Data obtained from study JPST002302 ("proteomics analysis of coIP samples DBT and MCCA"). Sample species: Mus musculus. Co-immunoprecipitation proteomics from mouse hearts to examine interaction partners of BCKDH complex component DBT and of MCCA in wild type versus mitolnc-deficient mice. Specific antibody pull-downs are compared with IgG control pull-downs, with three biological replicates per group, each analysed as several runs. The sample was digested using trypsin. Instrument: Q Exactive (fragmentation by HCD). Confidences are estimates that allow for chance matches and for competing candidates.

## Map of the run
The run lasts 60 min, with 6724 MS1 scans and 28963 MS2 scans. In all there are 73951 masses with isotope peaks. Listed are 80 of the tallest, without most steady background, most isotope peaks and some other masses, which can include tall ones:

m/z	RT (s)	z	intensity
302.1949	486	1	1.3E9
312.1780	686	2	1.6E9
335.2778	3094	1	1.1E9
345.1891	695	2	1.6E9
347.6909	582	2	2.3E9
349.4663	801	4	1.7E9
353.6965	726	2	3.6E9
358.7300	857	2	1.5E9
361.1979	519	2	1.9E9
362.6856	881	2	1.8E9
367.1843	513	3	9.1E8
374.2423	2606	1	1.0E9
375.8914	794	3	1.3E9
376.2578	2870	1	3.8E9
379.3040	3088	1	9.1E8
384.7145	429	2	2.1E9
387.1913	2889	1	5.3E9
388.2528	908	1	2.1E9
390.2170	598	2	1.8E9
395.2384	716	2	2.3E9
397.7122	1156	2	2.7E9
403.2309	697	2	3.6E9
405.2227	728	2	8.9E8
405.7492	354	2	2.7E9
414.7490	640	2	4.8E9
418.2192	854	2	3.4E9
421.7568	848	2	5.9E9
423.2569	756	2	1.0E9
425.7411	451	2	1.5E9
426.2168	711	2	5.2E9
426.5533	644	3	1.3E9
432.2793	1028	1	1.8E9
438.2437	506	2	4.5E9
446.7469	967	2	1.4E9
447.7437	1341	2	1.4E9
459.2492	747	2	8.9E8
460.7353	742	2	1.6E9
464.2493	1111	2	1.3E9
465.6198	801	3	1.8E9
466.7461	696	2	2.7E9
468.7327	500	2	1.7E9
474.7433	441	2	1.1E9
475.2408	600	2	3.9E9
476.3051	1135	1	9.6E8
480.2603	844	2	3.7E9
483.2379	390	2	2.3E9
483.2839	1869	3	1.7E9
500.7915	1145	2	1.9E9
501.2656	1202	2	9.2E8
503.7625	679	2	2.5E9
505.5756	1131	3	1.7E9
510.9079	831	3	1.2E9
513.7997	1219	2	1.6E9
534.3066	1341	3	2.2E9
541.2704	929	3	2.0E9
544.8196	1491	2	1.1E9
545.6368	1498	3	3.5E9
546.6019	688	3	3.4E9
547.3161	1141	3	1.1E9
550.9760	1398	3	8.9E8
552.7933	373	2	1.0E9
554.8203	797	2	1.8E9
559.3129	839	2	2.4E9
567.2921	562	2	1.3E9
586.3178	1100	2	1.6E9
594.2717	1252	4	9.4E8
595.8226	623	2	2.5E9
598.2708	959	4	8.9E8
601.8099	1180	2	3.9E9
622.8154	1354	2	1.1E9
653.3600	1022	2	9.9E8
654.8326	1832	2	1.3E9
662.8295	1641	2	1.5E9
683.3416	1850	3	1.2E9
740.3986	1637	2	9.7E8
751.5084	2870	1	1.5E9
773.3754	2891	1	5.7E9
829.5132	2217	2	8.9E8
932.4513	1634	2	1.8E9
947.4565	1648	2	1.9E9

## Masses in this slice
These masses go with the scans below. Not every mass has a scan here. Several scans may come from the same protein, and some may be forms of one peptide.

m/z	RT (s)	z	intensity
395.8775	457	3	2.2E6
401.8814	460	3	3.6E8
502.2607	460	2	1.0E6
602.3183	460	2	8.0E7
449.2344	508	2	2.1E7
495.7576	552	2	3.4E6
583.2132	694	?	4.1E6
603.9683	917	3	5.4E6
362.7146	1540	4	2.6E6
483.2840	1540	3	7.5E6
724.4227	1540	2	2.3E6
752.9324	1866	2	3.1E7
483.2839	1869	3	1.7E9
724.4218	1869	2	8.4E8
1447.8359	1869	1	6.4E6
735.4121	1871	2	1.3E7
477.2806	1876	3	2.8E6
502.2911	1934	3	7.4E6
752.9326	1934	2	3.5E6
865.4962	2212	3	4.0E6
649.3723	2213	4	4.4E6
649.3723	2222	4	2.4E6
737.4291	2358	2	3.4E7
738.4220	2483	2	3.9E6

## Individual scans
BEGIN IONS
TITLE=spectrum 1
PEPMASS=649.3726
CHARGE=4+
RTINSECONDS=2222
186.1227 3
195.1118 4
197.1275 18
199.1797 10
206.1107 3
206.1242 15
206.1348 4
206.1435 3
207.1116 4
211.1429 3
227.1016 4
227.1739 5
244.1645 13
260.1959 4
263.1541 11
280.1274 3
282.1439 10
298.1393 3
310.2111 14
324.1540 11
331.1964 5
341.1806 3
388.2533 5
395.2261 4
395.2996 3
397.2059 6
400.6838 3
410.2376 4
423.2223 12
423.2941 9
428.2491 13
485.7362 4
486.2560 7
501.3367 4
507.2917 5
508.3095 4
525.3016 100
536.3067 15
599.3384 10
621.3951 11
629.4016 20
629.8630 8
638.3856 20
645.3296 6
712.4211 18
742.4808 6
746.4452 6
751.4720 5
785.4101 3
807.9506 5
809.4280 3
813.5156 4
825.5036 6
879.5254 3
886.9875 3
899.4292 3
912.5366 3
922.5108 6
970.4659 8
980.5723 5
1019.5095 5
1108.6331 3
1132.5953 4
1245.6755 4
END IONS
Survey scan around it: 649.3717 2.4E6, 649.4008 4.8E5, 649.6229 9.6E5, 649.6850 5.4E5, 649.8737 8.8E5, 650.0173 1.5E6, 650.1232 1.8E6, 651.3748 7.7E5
Peak annotations:
| m/z | ion |
|---|---|
| 195.11 | int PP |
| 199.18 | a2 |
| 211.14 | int LP |
| 227.17 | b2 |
| 244.16 | y2 |
| 263.15 | y5²⁺ |
| 282.14 | int PPS |
| 331.20 | y3 |
| 395.23 | int LPPS |
| 410.24 | y4-H2O |
| 428.25 | y4 |
| 486.26 | int LKED |
| 507.29 | y5-H2O |
| 525.30 | y5 |
| 599.34 | b5 |
| 638.39 | y6 |
| 712.42 | b6 |
| 751.47 | y7 |
| 807.95 | b13²⁺ |
| 825.50 | b7 |
| 879.53 | y9 |
| 886.99 | b15²⁺ |
| 912.54 | b8 |
| 922.51 | b16²⁺ |
| 980.57 | y10 |
| 1108.63 | y11 |
Match: ILKEDILSFLEK[Carbamidomethyl]QTGAILPPSPK
Match confidence: moderate, 70%
Other possibilities: another sequence or form (very weak, 30%)

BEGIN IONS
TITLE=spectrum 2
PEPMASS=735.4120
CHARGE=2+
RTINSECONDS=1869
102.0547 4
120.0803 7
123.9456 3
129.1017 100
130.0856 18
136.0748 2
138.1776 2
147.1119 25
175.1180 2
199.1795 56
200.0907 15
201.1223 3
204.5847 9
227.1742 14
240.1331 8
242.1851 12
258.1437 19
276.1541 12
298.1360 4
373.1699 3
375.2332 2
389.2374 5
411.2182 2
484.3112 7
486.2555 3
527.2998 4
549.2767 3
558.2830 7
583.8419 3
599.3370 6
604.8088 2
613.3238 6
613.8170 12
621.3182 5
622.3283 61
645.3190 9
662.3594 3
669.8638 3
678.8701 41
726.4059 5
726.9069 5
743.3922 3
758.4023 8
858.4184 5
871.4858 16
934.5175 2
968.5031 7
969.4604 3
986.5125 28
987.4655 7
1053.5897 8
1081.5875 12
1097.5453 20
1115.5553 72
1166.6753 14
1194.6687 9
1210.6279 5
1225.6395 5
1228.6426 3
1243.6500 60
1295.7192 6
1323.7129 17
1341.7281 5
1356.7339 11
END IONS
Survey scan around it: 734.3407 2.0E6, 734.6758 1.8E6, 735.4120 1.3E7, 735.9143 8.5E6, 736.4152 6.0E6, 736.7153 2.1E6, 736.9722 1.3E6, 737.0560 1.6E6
Peak annotations: no ion series assigned
Match: unassigned

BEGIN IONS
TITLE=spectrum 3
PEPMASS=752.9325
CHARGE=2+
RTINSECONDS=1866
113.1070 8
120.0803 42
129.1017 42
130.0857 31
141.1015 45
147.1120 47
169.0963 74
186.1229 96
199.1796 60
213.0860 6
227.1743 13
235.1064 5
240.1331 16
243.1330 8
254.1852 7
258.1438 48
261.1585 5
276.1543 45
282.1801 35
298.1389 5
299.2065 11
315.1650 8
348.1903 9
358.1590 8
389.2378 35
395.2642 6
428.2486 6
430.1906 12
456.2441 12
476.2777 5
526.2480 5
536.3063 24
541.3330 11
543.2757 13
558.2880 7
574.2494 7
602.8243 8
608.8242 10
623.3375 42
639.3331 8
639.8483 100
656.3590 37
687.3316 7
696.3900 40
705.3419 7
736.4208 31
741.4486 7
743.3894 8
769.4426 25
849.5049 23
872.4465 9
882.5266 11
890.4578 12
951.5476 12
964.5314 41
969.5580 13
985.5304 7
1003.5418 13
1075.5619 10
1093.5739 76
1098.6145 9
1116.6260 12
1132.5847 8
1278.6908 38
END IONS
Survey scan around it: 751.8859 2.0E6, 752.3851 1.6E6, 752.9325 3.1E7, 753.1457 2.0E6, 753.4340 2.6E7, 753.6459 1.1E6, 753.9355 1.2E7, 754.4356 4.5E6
Peak annotations:
| m/z | ion |
|---|---|
| 120.08 | imm(F) |
| 129.10 | y1-H2O |
| 130.09 | y1-NH3 |
| 147.11 | y1 |
| 199.18 | a2 |
| 227.17 | b2 |
| 235.11 | int SF |
| 243.13 | int LE |
| 258.14 | y2-H2O |
| 261.16 | int FL |
| 276.15 | y2 |
| 299.21 | int LK[Carbamidomethyl] |
| 315.17 | int K[Carbamidomethyl]E |
| 348.19 | int LSF |
| 358.16 | int EDI |
| 389.24 | y3 |
| 395.26 | b3-NH3 |
| 428.25 | int LK[Carbamidomethyl]E |
| 430.19 | int K[Carbamidomethyl]ED |
| 476.28 | b8-H2O²⁺ |
| 536.31 | y4 |
| 541.33 | b4 |
| 543.28 | int LK[Carbamidomethyl]ED |
| 623.34 | y5 |
| 639.33 | b5-NH3 |
| 639.85 | y10²⁺ |
| 656.36 | b5 |
| 696.39 | y11²⁺ |
| 736.42 | y6 |
| 741.45 | a6 |
| 769.44 | b6 |
| 849.50 | y7 |
| 882.53 | b7 |
| 951.55 | b8-H2O |
| 964.53 | y8 |
| 969.56 | b8 |
| 1075.56 | y9-H2O |
| 1093.57 | y9 |
| 1098.61 | b9-H2O |
| 1116.63 | b9 |
| 1278.69 | y10 |
Match: ILK[Carbamidomethyl]EDILSFLEK
Match confidence: moderate, 75%
Other possibilities: another sequence or form (very weak, 25%)

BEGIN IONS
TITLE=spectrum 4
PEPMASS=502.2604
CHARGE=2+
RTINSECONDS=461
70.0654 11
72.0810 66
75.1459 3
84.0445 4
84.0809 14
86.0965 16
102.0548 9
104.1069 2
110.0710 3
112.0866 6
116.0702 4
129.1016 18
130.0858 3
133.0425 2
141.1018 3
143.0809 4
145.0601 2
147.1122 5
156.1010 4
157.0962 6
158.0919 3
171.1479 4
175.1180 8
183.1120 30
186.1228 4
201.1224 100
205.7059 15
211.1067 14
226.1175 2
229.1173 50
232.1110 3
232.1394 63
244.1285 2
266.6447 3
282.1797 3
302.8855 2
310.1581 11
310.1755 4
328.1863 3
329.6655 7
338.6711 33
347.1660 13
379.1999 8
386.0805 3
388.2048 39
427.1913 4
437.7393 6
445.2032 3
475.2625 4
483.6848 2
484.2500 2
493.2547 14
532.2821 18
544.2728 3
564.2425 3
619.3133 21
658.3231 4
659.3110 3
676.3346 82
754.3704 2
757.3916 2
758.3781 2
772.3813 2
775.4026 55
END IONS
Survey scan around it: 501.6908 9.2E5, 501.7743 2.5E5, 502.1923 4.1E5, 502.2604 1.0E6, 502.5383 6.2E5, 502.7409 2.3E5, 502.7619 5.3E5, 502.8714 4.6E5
Peak annotations:
| m/z | ion |
|---|---|
| 72.08 | imm(V) |
| 84.04 | imm(E-H2O) |
| 84.08 | imm(K-NH3) |
| 102.05 | a1 |
| 112.09 | imm(R-NH3) |
| 129.10 | int VG-CO |
| 145.06 | int GS |
| 157.10 | int VG |
| 158.09 | y1-NH3 |
| 175.12 | y1 |
| 186.12 | int GK |
| 201.12 | a2 |
| 211.11 | b2-H2O |
| 229.12 | b2 |
| 232.14 | y2 |
| 244.13 | int KD |
| 266.64 | y5²⁺ |
| 310.16 | y6²⁺ |
| 310.18 | b3-H2O |
| 328.19 | b3 |
| 329.67 | y7-H2O²⁺ |
| 338.67 | y7²⁺ |
| 347.17 | y3 |
| 379.20 | y8-H2O²⁺ |
| 388.20 | y8²⁺ |
| 437.74 | y9²⁺ |
| 475.26 | y4 |
| 493.25 | prec-H2O²⁺ |
| 532.28 | y5 |
| 619.31 | y6 |
| 658.32 | y7-H2O |
| 659.31 | y7-NH3 |
| 676.33 | y7 |
| 754.37 | b8-H2O |
| 757.39 | y8-H2O |
| 758.38 | y8-NH3 |
| 772.38 | b8 |
| 775.40 | y8 |
Match: EVVGSGKDGR
Match confidence: very strong, 99%

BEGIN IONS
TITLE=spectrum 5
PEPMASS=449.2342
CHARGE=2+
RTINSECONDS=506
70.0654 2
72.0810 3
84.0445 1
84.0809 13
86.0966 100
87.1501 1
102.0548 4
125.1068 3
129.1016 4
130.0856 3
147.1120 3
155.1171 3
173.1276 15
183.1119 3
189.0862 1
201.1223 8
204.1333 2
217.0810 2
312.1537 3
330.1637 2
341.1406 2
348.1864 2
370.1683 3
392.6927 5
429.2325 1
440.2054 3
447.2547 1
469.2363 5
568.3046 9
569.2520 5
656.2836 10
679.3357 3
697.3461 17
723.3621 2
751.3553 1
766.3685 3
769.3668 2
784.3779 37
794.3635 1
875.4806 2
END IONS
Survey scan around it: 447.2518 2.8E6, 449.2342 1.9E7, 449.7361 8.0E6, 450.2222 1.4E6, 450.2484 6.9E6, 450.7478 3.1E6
Peak annotations: no ion series assigned
Match: unassigned

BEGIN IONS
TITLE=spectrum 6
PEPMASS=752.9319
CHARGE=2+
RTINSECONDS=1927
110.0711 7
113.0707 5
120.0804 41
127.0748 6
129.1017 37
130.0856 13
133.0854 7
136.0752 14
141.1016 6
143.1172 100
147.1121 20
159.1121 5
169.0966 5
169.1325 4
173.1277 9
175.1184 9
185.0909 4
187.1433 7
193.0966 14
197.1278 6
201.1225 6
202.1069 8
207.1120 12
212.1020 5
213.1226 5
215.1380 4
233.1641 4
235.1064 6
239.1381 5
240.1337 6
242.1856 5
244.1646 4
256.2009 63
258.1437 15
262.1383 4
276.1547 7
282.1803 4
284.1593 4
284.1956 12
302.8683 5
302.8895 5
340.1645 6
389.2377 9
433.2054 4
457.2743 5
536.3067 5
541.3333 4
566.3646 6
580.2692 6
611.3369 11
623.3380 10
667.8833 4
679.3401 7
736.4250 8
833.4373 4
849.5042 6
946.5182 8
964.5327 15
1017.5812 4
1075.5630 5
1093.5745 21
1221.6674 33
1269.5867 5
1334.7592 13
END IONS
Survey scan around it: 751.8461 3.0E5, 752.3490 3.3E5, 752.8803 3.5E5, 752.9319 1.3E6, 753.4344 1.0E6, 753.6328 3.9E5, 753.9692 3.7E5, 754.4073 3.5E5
Peak annotations:
| m/z | ion |
|---|---|
| 120.08 | imm(F) |
| 129.10 | y1-H2O |
| 130.09 | y1-NH3 |
| 143.12 | a1 |
| 147.11 | y1 |
| 173.13 | int LS-CO |
| 201.12 | int LS |
| 207.11 | int SF-CO |
| 235.11 | int SF |
| 242.19 | int LK |
| 256.20 | a2 |
| 258.14 | y2-H2O |
| 276.15 | y2 |
| 284.20 | b2 |
| 389.24 | y3 |
| 536.31 | y4 |
| 541.33 | b4 |
| 611.34 | y10²⁺ |
| 623.34 | y5 |
| 667.88 | y11²⁺ |
| 736.43 | y6 |
| 849.50 | y7 |
| 946.52 | y8-H2O |
| 964.53 | y8 |
| 1075.56 | y9-H2O |
| 1093.57 | y9 |
| 1221.67 | y10 |
| 1334.76 | y11 |
Match: [Carbamidomethyl]-ILKEDILSFLEK
Match confidence: strong, 90%

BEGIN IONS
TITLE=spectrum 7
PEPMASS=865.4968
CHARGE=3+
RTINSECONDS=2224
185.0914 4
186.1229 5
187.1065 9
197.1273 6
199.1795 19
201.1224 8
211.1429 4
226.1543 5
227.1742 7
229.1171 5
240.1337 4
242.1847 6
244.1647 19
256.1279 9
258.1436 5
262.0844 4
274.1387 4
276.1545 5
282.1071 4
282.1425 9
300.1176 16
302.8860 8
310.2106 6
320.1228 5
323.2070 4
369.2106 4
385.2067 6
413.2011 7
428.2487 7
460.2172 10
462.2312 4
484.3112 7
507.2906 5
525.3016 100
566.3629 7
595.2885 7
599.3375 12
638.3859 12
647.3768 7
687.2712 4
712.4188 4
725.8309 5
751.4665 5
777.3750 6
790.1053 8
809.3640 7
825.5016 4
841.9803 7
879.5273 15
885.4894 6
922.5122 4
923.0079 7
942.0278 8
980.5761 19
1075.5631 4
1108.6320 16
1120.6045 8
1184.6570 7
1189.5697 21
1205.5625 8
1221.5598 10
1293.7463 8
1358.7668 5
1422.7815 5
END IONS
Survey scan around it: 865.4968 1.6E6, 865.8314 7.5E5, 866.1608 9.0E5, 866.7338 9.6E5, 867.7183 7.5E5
Peak annotations:
| m/z | ion |
|---|---|
| 185.09 | int PS |
| 199.18 | a2 |
| 201.12 | int LS |
| 211.14 | int LP |
| 226.15 | y2-H2O |
| 227.17 | b2 |
| 229.12 | int DI |
| 240.13 | int KE-H2O |
| 242.18 | int LK |
| 244.16 | y2 |
| 258.14 | int KE |
| 282.14 | int PPS |
| 428.25 | y4 |
| 484.31 | b4 |
| 507.29 | y5-H2O |
| 525.30 | y5 |
| 599.34 | b5 |
| 638.39 | y6 |
| 647.38 | y12²⁺ |
| 712.42 | b6 |
| 751.47 | y7 |
| 790.11 | y21³⁺ |
| 825.50 | b7 |
| 841.98 | y15²⁺ |
| 879.53 | y9 |
| 885.49 | y16²⁺ |
| 922.51 | b16²⁺ |
| 923.01 | b16²⁺ M+1 |
| 942.03 | y17²⁺ |
| 980.58 | y10 |
| 1108.63 | y11 |
| 1120.60 | y20²⁺ |
| 1184.66 | y21²⁺ |
| 1293.75 | y12 |
| 1422.78 | y13 |
Match: ILKEDILSFLEK[Carbamidomethyl]QTGAILPPSPK
Match confidence: strong, 90%

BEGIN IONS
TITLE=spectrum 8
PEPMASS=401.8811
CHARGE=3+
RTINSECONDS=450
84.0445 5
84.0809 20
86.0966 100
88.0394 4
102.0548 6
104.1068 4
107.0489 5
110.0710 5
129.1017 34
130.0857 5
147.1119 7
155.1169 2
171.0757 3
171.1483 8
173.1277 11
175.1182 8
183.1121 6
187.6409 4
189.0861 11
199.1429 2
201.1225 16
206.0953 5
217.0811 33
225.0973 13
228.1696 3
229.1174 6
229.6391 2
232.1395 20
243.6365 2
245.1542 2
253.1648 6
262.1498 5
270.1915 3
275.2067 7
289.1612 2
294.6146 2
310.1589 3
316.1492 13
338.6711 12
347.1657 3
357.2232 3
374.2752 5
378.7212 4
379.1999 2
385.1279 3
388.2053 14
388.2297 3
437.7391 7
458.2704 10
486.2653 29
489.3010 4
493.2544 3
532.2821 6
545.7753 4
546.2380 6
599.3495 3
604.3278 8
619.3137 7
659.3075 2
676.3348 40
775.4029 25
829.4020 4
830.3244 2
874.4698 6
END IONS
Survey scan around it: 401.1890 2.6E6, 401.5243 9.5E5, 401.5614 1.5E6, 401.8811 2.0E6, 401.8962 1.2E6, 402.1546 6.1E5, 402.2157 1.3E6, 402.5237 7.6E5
Relative to scan 4, the neutral mass is about 200.12 Da heavier. The two peak together, so the shorter may have broken off the longer in the ion source. Recurring here: scan 4's y5, y6, y6²⁺, y7, y7²⁺, y8, y8²⁺ and y9²⁺.
Peak annotations:
| m/z | ion |
|---|---|
| 84.04 | imm(E-H2O) |
| 84.08 | imm(K-NH3) |
| 86.10 | imm(L/I) |
| 88.04 | imm(D) |
| 102.05 | imm(E) |
| 171.15 | int VV-CO |
| 173.13 | a2 |
| 175.12 | y1 |
| 183.11 | b2-H2O |
| 189.09 | int SE-CO |
| 199.14 | int VV |
| 201.12 | b2 |
| 217.08 | int SE |
| 229.12 | int EV |
| 232.14 | y2 |
| 310.16 | y6²⁺ |
| 316.15 | int SEV |
| 338.67 | y7²⁺ |
| 347.17 | y3 |
| 379.20 | y8-H2O²⁺ |
| 388.21 | y8²⁺ |
| 437.74 | y9²⁺ |
| 493.25 | y10-H2O²⁺ |
| 532.28 | y5 |
| 545.78 | y11²⁺ |
| 619.31 | y6 |
| 659.31 | y7-NH3 |
| 676.33 | y7 |
| 775.40 | y8 |
| 874.47 | y9 |
Match: LSEVVGSGKDGR
Match confidence: very strong, 99%
Another precursor seems to contribute: LRSEIDNVKK [z=3] - y1 147.11, b2 270.19, y2 275.21, b3 357.22, y3 374.28, b4 486.27, b5 599.35

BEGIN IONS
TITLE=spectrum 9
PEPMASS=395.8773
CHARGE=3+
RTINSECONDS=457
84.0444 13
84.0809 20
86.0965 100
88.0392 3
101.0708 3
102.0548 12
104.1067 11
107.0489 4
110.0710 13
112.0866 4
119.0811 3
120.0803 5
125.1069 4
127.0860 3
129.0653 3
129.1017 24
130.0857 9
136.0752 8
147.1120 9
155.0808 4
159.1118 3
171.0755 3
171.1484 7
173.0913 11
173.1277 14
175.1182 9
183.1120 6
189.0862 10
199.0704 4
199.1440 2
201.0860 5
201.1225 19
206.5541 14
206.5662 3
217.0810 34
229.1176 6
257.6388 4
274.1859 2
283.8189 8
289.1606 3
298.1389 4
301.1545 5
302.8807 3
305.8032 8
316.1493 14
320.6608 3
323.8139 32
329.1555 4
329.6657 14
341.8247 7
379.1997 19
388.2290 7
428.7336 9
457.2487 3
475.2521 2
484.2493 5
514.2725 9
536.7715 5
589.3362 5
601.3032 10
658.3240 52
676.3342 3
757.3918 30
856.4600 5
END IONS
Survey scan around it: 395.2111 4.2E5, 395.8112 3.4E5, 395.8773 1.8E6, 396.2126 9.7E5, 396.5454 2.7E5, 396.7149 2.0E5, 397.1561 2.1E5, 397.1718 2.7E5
Compared with scan 8, the neutral mass is about 18.01 Da lighter. Recurring here: scan 8's b2 and y1. Shifted by that mass, divided by the ion's charge: that scan's y3 to 329.16, y5 to 514.27, y6 to 601.30, y6²⁺ to 301.15, y7 to 658.32.
Peak annotations:
| m/z | ion |
|---|---|
| 84.04 | imm(E-H2O) |
| 84.08 | imm(K-NH3) |
| 86.10 | imm(L/I) |
| 102.05 | imm(E) |
| 112.09 | imm(R-NH3) |
| 171.15 | int VV-CO |
| 173.13 | a2 |
| 175.12 | y1 |
| 183.11 | b2-H2O |
| 189.09 | int SE-CO |
| 199.07 | int SE-H2O |
| 199.14 | int VV |
| 201.12 | b2 |
| 217.08 | int SE |
| 229.12 | int EV |
| 257.64 | y5²⁺ |
| 298.14 | int SEV-H2O |
| 301.15 | y6²⁺ |
| 316.15 | int SEV |
| 320.66 | y7-H2O²⁺ |
| 329.16 | y3 |
| 329.67 | y7²⁺ |
| 379.20 | y8²⁺ |
| 428.73 | y9²⁺ |
| 457.25 | y4 |
| 484.25 | y10-H2O²⁺ |
| 514.27 | y5 |
| 536.77 | y11²⁺ |
| 601.30 | y6 |
| 658.32 | y7 |
| 757.39 | y8 |
| 856.46 | y9 |
Match: LSEVVGSGKD[Dehydrated]GR
Match confidence: strong, 85%
Other possibilities: another sequence or form (very weak, 15%)

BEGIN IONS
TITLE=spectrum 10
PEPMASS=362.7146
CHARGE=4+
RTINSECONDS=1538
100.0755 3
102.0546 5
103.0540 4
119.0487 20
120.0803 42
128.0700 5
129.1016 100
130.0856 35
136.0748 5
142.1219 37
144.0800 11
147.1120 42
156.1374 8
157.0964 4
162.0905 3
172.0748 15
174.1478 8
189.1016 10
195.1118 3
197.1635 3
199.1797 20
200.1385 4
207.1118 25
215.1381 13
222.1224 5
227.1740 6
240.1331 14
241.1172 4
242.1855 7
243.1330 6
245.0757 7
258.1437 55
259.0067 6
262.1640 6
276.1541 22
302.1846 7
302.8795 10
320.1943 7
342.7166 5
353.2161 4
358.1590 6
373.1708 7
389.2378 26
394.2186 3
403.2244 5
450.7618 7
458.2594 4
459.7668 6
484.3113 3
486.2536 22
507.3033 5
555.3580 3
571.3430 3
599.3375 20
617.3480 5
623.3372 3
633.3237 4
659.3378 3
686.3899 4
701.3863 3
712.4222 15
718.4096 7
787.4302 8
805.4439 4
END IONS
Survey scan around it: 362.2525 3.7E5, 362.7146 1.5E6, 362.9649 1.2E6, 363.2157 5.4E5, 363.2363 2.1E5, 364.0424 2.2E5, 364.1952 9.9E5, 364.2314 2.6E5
Relative to scan 6, the neutral mass is about 57.02 Da lighter. Recurring here: that scan's y1, y2, y3 and y5. Shifted by that mass: that scan's b2 to 227.17, b4 to 484.31.
Peak annotations:
| m/z | ion |
|---|---|
| 102.05 | imm(E) |
| 120.08 | imm(F) |
| 129.10 | y1-H2O |
| 130.09 | y1-NH3 |
| 147.11 | y1 |
| 199.18 | a2 |
| 227.17 | b2 |
| 258.14 | y2-H2O |
| 276.15 | y2 |
| 358.16 | int EDI |
| 373.17 | int KED |
| 389.24 | y3 |
| 484.31 | b4 |
| 486.25 | int LKED |
| 571.34 | a5 |
| 599.34 | b5 |
| 623.34 | y5 |
| 712.42 | b6 |
| 718.41 | y6-H2O |
Match: ILKEDILSFLEK
Match confidence: very strong, 99%

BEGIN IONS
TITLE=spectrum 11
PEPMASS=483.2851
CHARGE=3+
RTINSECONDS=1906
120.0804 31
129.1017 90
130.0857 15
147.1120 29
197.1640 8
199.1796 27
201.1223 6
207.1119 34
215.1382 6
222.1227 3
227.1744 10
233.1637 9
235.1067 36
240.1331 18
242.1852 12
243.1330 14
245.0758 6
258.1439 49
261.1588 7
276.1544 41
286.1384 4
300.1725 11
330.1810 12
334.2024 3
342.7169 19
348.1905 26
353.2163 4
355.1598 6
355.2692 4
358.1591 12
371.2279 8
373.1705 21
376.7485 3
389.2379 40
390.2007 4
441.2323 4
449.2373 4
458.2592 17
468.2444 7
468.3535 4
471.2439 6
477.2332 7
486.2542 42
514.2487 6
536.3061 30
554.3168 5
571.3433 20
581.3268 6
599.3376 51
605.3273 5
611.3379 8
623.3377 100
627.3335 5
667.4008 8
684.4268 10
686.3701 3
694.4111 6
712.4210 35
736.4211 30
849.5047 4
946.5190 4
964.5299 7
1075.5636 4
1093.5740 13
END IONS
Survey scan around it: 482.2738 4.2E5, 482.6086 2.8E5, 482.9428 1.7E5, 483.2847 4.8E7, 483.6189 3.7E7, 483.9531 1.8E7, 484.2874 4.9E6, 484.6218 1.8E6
The same neutral mass as scan 10, at another charge, but 6 min later. Recurring here: that scan's b2, b5, b6, y1, y2, y3 and y5.
Peak annotations:
| m/z | ion |
|---|---|
| 120.08 | imm(F) |
| 129.10 | y1-H2O |
| 130.09 | y1-NH3 |
| 147.11 | y1 |
| 199.18 | a2 |
| 201.12 | int LS |
| 207.11 | int SF-CO |
| 215.14 | int LE-CO |
| 227.17 | b2 |
| 233.16 | int FL-CO |
| 235.11 | int SF |
| 242.19 | int LK |
| 243.13 | int LE |
| 245.08 | int ED |
| 258.14 | y2-H2O |
| 261.16 | int FL |
| 276.15 | y2 |
| 300.17 | b5²⁺ |
| 330.18 | int LSF-H2O |
| 348.19 | int LSF |
| 355.16 | int KED-H2O |
| 355.27 | b3 |
| 358.16 | int EDI |
| 371.23 | y3-H2O |
| 373.17 | int KED |
| 389.24 | y3 |
| 390.20 | int FLE |
| 471.24 | int EDIL |
| 477.23 | int SFLE |
| 486.25 | int LKED |
| 536.31 | y4 |
| 571.34 | a5 |
| 581.33 | b5-H2O |
| 599.34 | b5 |
| 605.33 | y5-H2O |
| 611.34 | y10²⁺ |
| 623.34 | y5 |
| 684.43 | a6 |
| 694.41 | b6-H2O |
| 712.42 | b6 |
| 736.42 | y6 |
| 849.50 | y7 |
| 946.52 | y8-H2O |
| 964.53 | y8 |
| 1075.56 | y9-H2O |
| 1093.57 | y9 |
Match: ILKEDILSFLEK
Match confidence: very strong, 99%

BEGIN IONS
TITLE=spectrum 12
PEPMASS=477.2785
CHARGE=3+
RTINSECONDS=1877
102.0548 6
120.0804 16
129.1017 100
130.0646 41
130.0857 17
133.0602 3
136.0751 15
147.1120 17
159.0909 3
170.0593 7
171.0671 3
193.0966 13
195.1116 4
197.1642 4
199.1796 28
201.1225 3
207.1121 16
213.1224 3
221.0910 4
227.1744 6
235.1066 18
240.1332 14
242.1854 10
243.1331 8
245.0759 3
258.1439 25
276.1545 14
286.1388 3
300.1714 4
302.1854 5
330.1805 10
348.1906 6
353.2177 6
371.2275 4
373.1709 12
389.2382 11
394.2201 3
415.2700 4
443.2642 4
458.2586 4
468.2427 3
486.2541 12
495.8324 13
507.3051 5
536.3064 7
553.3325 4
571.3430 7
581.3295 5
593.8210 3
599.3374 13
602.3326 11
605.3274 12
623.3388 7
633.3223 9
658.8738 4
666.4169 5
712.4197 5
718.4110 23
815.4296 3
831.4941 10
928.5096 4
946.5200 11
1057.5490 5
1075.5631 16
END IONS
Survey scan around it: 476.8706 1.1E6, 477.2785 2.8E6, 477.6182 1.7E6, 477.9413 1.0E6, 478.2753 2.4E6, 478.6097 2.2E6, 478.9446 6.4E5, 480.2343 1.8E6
Relative to scan 10, the neutral mass is about 18.02 Da lighter. Recurring here: that scan's b2, b5, b6, y1, y2 and y3. Moved by the same mass: that scan's y5 to 605.33.
Peak annotations:
| m/z | ion |
|---|---|
| 102.05 | imm(E) |
| 120.08 | imm(F) |
| 129.10 | y1-H2O |
| 130.09 | y1-NH3 |
| 147.11 | y1 |
| 199.18 | a2 |
| 227.17 | b2 |
| 258.14 | y2-H2O |
| 276.15 | y2 |
| 300.17 | b5²⁺ |
| 330.18 | int LS[Dehydrated]F |
| 371.23 | y3-H2O |
| 373.17 | int KED |
| 389.24 | y3 |
| 443.26 | int ILS[Dehydrated]F |
| 486.25 | int LKED |
| 536.31 | y4 |
| 571.34 | a5 |
| 581.33 | b5-H2O |
| 593.82 | y10-NH3²⁺ |
| 599.34 | b5 |
| 602.33 | y10²⁺ |
| 605.33 | y5 |
| 658.87 | y11²⁺ |
| 712.42 | b6 |
| 718.41 | y6 |
| 831.49 | y7 |
| 928.51 | y8-H2O |
| 946.52 | y8 |
| 1057.55 | y9-H2O |
| 1075.56 | y9 |
Match: ILKEDILS[Dehydrated]FLEK
Match confidence: moderate, 80%
Other possibilities: another sequence or form (very weak, 20%)

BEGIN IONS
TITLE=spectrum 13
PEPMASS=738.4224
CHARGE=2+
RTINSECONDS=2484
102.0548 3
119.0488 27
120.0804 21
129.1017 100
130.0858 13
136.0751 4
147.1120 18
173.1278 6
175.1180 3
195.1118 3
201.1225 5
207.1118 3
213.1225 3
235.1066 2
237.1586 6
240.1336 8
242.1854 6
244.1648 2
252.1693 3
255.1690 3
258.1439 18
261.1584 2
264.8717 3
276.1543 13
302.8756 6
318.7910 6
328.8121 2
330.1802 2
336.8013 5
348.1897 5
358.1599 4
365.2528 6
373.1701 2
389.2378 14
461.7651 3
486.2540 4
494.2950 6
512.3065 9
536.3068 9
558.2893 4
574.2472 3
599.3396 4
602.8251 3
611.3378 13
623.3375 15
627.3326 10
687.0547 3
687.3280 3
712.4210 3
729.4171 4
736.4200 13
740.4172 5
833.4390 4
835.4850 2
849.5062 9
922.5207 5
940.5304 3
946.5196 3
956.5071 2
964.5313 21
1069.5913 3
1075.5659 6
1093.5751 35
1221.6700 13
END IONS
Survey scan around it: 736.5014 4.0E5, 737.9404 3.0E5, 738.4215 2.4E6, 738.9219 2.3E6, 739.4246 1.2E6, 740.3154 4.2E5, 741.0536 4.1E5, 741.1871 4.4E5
Compared with scan 11, the neutral mass is about 28.00 Da heavier. The peaks in common include that scan's y3, y4, y5, y6, y7, y8, y9 and y10²⁺. Shifted by that mass: scan 11's b2 to 255.17, b5 to 627.33, b6 to 740.42.
Peak annotations:
| m/z | ion |
|---|---|
| 102.05 | imm(E) |
| 120.08 | imm(F) |
| 129.10 | y1-H2O |
| 130.09 | y1-NH3 |
| 147.11 | y1 |
| 173.13 | int LS-CO |
| 201.12 | int LS |
| 207.11 | int SF-CO |
| 235.11 | int SF |
| 237.16 | b2-H2O |
| 242.19 | int LK |
| 255.17 | b2 |
| 258.14 | y2-H2O |
| 261.16 | int FL |
| 276.15 | y2 |
| 330.18 | int LSF-H2O |
| 348.19 | int LSF |
| 358.16 | int EDI |
| 365.25 | b3-H2O |
| 373.17 | int KED |
| 389.24 | y3 |
| 461.77 | b8-H2O²⁺ |
| 486.25 | int LKED |
| 494.30 | b4-H2O |
| 512.31 | b4 |
| 536.31 | y4 |
| 599.34 | a5 |
| 602.83 | y10-NH3²⁺ |
| 611.34 | y10²⁺ |
| 623.34 | y5 |
| 627.33 | b5 |
| 712.42 | a6 |
| 729.42 | prec-H2O²⁺ |
| 736.42 | y6 |
| 740.42 | b6 |
| 835.49 | b7-H2O |
| 849.51 | y7 |
| 922.52 | b8-H2O |
| 940.53 | b8 |
| 946.52 | y8-H2O |
| 964.53 | y8 |
| 1069.59 | b9-H2O |
| 1075.57 | y9-H2O |
| 1093.58 | y9 |
| 1221.67 | y10 |
Match: [Formyl]-ILKEDILSFLEK
Match confidence: strong, 85%
Other possibilities: another sequence or form (very weak, 15%)

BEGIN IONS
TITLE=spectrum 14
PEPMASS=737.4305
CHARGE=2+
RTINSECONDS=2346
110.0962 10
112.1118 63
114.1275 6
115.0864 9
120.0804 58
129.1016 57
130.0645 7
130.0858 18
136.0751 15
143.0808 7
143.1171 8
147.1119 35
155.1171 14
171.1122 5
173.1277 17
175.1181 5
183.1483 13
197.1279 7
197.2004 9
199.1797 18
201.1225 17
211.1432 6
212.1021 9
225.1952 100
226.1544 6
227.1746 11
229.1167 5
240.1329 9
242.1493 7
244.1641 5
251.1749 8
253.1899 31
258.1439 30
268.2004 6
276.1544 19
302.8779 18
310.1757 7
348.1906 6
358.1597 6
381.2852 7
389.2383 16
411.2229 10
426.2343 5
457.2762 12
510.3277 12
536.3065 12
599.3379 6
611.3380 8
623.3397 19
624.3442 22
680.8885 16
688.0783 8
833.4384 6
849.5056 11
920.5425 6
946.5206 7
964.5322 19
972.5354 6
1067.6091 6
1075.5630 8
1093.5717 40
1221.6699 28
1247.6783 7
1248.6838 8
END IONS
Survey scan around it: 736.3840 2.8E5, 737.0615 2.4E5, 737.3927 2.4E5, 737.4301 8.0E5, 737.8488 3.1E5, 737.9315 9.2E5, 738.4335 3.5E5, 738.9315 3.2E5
Compared with scan 11, this peptide measures about 26.01 Da heavier. Recurring here: that scan's y2, y3, y4, y5, y7, y8, y9 and y10²⁺. Shifted by that mass: that scan's b2 to 253.19, b3 to 381.29.
Peak annotations:
| m/z | ion |
|---|---|
| 112.11 | a1 |
| 120.08 | imm(F) |
| 129.10 | y1-H2O |
| 130.09 | y1-NH3 |
| 147.11 | y1 |
| 173.13 | int LS-CO |
| 199.18 | int IL-CO |
| 201.12 | int LS |
| 225.20 | a2 |
| 227.17 | int IL |
| 229.12 | int DI |
| 253.19 | b2 |
| 258.14 | y2-H2O |
| 276.15 | y2 |
| 348.19 | int LSF |
| 358.16 | int EDI |
| 381.29 | b3 |
| 389.24 | y3 |
| 510.33 | b4 |
| 536.31 | y4 |
| 611.34 | y10²⁺ |
| 623.34 | y5 |
| 849.51 | y7 |
| 920.54 | b8-H2O |
| 946.52 | y8-H2O |
| 964.53 | y8 |
| 1067.61 | b9-H2O |
| 1075.56 | y9-H2O |
| 1093.57 | y9 |
| 1221.67 | y10 |
Match: [Delta:H(2)C(2)]-ILKEDILSFLEK
Match confidence: moderate, 75%
Other possibilities: another sequence or form (very weak, 25%)

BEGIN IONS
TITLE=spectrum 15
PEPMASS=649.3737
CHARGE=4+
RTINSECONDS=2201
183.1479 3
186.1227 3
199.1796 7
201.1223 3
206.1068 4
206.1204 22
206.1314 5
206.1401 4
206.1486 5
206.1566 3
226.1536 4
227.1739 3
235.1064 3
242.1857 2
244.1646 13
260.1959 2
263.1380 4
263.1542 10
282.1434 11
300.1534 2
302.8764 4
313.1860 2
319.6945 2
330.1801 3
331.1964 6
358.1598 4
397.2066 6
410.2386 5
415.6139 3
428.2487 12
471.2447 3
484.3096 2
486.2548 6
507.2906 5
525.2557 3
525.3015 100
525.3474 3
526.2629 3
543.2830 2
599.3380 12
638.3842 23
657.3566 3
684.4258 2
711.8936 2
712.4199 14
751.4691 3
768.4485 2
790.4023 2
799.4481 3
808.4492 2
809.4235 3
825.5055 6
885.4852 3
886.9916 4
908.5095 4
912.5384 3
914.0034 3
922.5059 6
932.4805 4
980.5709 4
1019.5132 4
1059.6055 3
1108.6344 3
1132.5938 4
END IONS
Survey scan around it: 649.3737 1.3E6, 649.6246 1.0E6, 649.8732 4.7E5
The same neutral mass as scan 7, at another charge and at about the same time. The peaks in common include scan 7's y2, y4, y5, y6, y7, y10, y11 and y16²⁺.
Peak annotations:
| m/z | ion |
|---|---|
| 199.18 | a2 |
| 201.12 | int LS |
| 226.15 | y2-H2O |
| 227.17 | b2 |
| 235.11 | int SF |
| 242.19 | int LK |
| 244.16 | y2 |
| 263.15 | y5²⁺ |
| 282.14 | int PPS |
| 313.19 | y3-H2O |
| 319.69 | y6²⁺ |
| 331.20 | y3 |
| 358.16 | int EDI |
| 410.24 | y4-H2O |
| 428.25 | y4 |
| 471.24 | int EDIL |
| 484.31 | b4 |
| 486.25 | int LKED |
| 507.29 | y5-H2O |
| 525.30 | y5 |
| 599.34 | b5 |
| 638.38 | y6 |
| 684.43 | a6 |
| 711.89 | y13²⁺ |
| 712.42 | b6 |
| 751.47 | y7 |
| 768.45 | y14²⁺ |
| 799.45 | b13-NH3²⁺ |
| 825.51 | b7 |
| 885.49 | y16²⁺ |
| 886.99 | b15²⁺ |
| 912.54 | b8 |
| 914.00 | b16-NH3²⁺ |
| 922.51 | b16²⁺ |
| 980.57 | y10 |
| 1059.61 | b9 |
| 1108.63 | y11 |
Match: ILKEDILSFLEK[Carbamidomethyl]QTGAILPPSPK
Match confidence: moderate, 70%
Other possibilities: another sequence or form (very weak, 30%)

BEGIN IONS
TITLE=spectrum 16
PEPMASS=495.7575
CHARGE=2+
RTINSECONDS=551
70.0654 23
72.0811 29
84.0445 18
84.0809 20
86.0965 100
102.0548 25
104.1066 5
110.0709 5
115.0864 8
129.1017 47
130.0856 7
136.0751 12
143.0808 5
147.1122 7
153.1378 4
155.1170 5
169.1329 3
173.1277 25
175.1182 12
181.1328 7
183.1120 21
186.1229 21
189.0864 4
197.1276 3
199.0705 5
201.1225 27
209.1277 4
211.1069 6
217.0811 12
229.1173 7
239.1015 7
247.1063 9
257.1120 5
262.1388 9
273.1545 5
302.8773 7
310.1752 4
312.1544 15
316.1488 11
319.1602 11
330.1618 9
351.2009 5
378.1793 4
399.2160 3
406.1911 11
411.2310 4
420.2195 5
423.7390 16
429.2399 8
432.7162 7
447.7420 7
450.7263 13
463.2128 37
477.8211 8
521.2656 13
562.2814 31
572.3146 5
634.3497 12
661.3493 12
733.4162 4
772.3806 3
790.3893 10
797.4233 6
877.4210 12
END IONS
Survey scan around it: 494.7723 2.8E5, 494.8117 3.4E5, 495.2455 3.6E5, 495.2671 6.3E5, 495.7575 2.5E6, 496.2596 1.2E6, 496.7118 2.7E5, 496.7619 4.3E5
Relative to scan 8, the neutral mass is about 213.12 Da lighter. The peaks in common include that scan's b2. Shifted by that mass: that scan's y5 to 319.16 (y3 here), y6 to 406.19 (y4 here), y7 to 463.21 (y5 here), y8 to 562.28 (y6 here), y9 to 661.35 (y7 here).
Peak annotations:
| m/z | ion |
|---|---|
| 72.08 | imm(V) |
| 84.04 | imm(E-H2O) |
| 84.08 | imm(K-NH3) |
| 86.10 | imm(L/I) |
| 102.05 | imm(E) |
| 173.13 | a2 |
| 183.11 | b2-H2O |
| 186.12 | int GK |
| 189.09 | int SE-CO |
| 199.07 | int SE-H2O |
| 201.12 | b2 |
| 211.11 | int EV-H2O |
| 217.08 | int SE |
| 229.12 | int EV |
| 262.14 | y2 |
| 273.15 | int SGK |
| 312.15 | b3-H2O |
| 316.15 | int SEV |
| 319.16 | y3 |
| 330.16 | b3 |
| 406.19 | y4 |
| 463.21 | y5 |
| 562.28 | y6 |
| 661.35 | y7 |
| 772.38 | y8-H2O |
| 790.39 | y8 |
| 877.42 | y9 |
Match: LSEVVGSGKD
Match confidence: very strong, 99%

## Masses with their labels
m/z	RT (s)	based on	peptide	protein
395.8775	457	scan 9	LSEVVGSGKD[Dehydrated]GR	Dbt
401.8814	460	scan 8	LSEVVGSGKDGR	Dbt
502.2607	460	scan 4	EVVGSGKDGR	Dbt
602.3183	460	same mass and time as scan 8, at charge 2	LSEVVGSGKDGR	Dbt
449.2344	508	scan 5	no label	-
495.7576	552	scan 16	LSEVVGSGKD	Dbt
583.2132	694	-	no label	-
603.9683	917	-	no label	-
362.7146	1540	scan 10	ILKEDILSFLEK	Dbt
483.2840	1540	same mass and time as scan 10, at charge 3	ILKEDILSFLEK	Dbt
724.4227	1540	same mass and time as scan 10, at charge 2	ILKEDILSFLEK	Dbt
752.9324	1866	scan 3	ILK[Carbamidomethyl]EDILSFLEK (uncertain)	Dbt, if the peptide is right
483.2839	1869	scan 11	ILKEDILSFLEK	Dbt
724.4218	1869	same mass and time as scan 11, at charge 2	ILKEDILSFLEK	Dbt
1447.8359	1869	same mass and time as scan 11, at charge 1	ILKEDILSFLEK	Dbt
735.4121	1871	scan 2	no label	-
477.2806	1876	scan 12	ILKEDILS[Dehydrated]FLEK (uncertain)	Dbt, if the peptide is right
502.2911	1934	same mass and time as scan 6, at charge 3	[Carbamidomethyl]-ILKEDILSFLEK	Dbt
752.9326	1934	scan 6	[Carbamidomethyl]-ILKEDILSFLEK	Dbt
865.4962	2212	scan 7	ILKEDILSFLEK[Carbamidomethyl]QTGAILPPSPK	Dbt
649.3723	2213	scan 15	ILKEDILSFLEK[Carbamidomethyl]QTGAILPPSPK (uncertain)	Dbt, if the peptide is right
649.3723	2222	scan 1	ILKEDILSFLEK[Carbamidomethyl]QTGAILPPSPK (uncertain)	Dbt, if the peptide is right
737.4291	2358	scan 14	[Delta:H(2)C(2)]-ILKEDILSFLEK (uncertain)	Dbt, if the peptide is right
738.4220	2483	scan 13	[Formyl]-ILKEDILSFLEK	Dbt

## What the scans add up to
- Scans 4, 6, 7, 8, 9, 10, 11, 13 and 16: 5 peptides of Lipoamide acyltransferase component of branched-chain alpha-keto acid dehydrogenase complex, mitochondrial (Dbt, P53395). These scans cover residues 188-222 of its 482 residues. Scans 1, 3, 12, 14 and 15 may belong here too.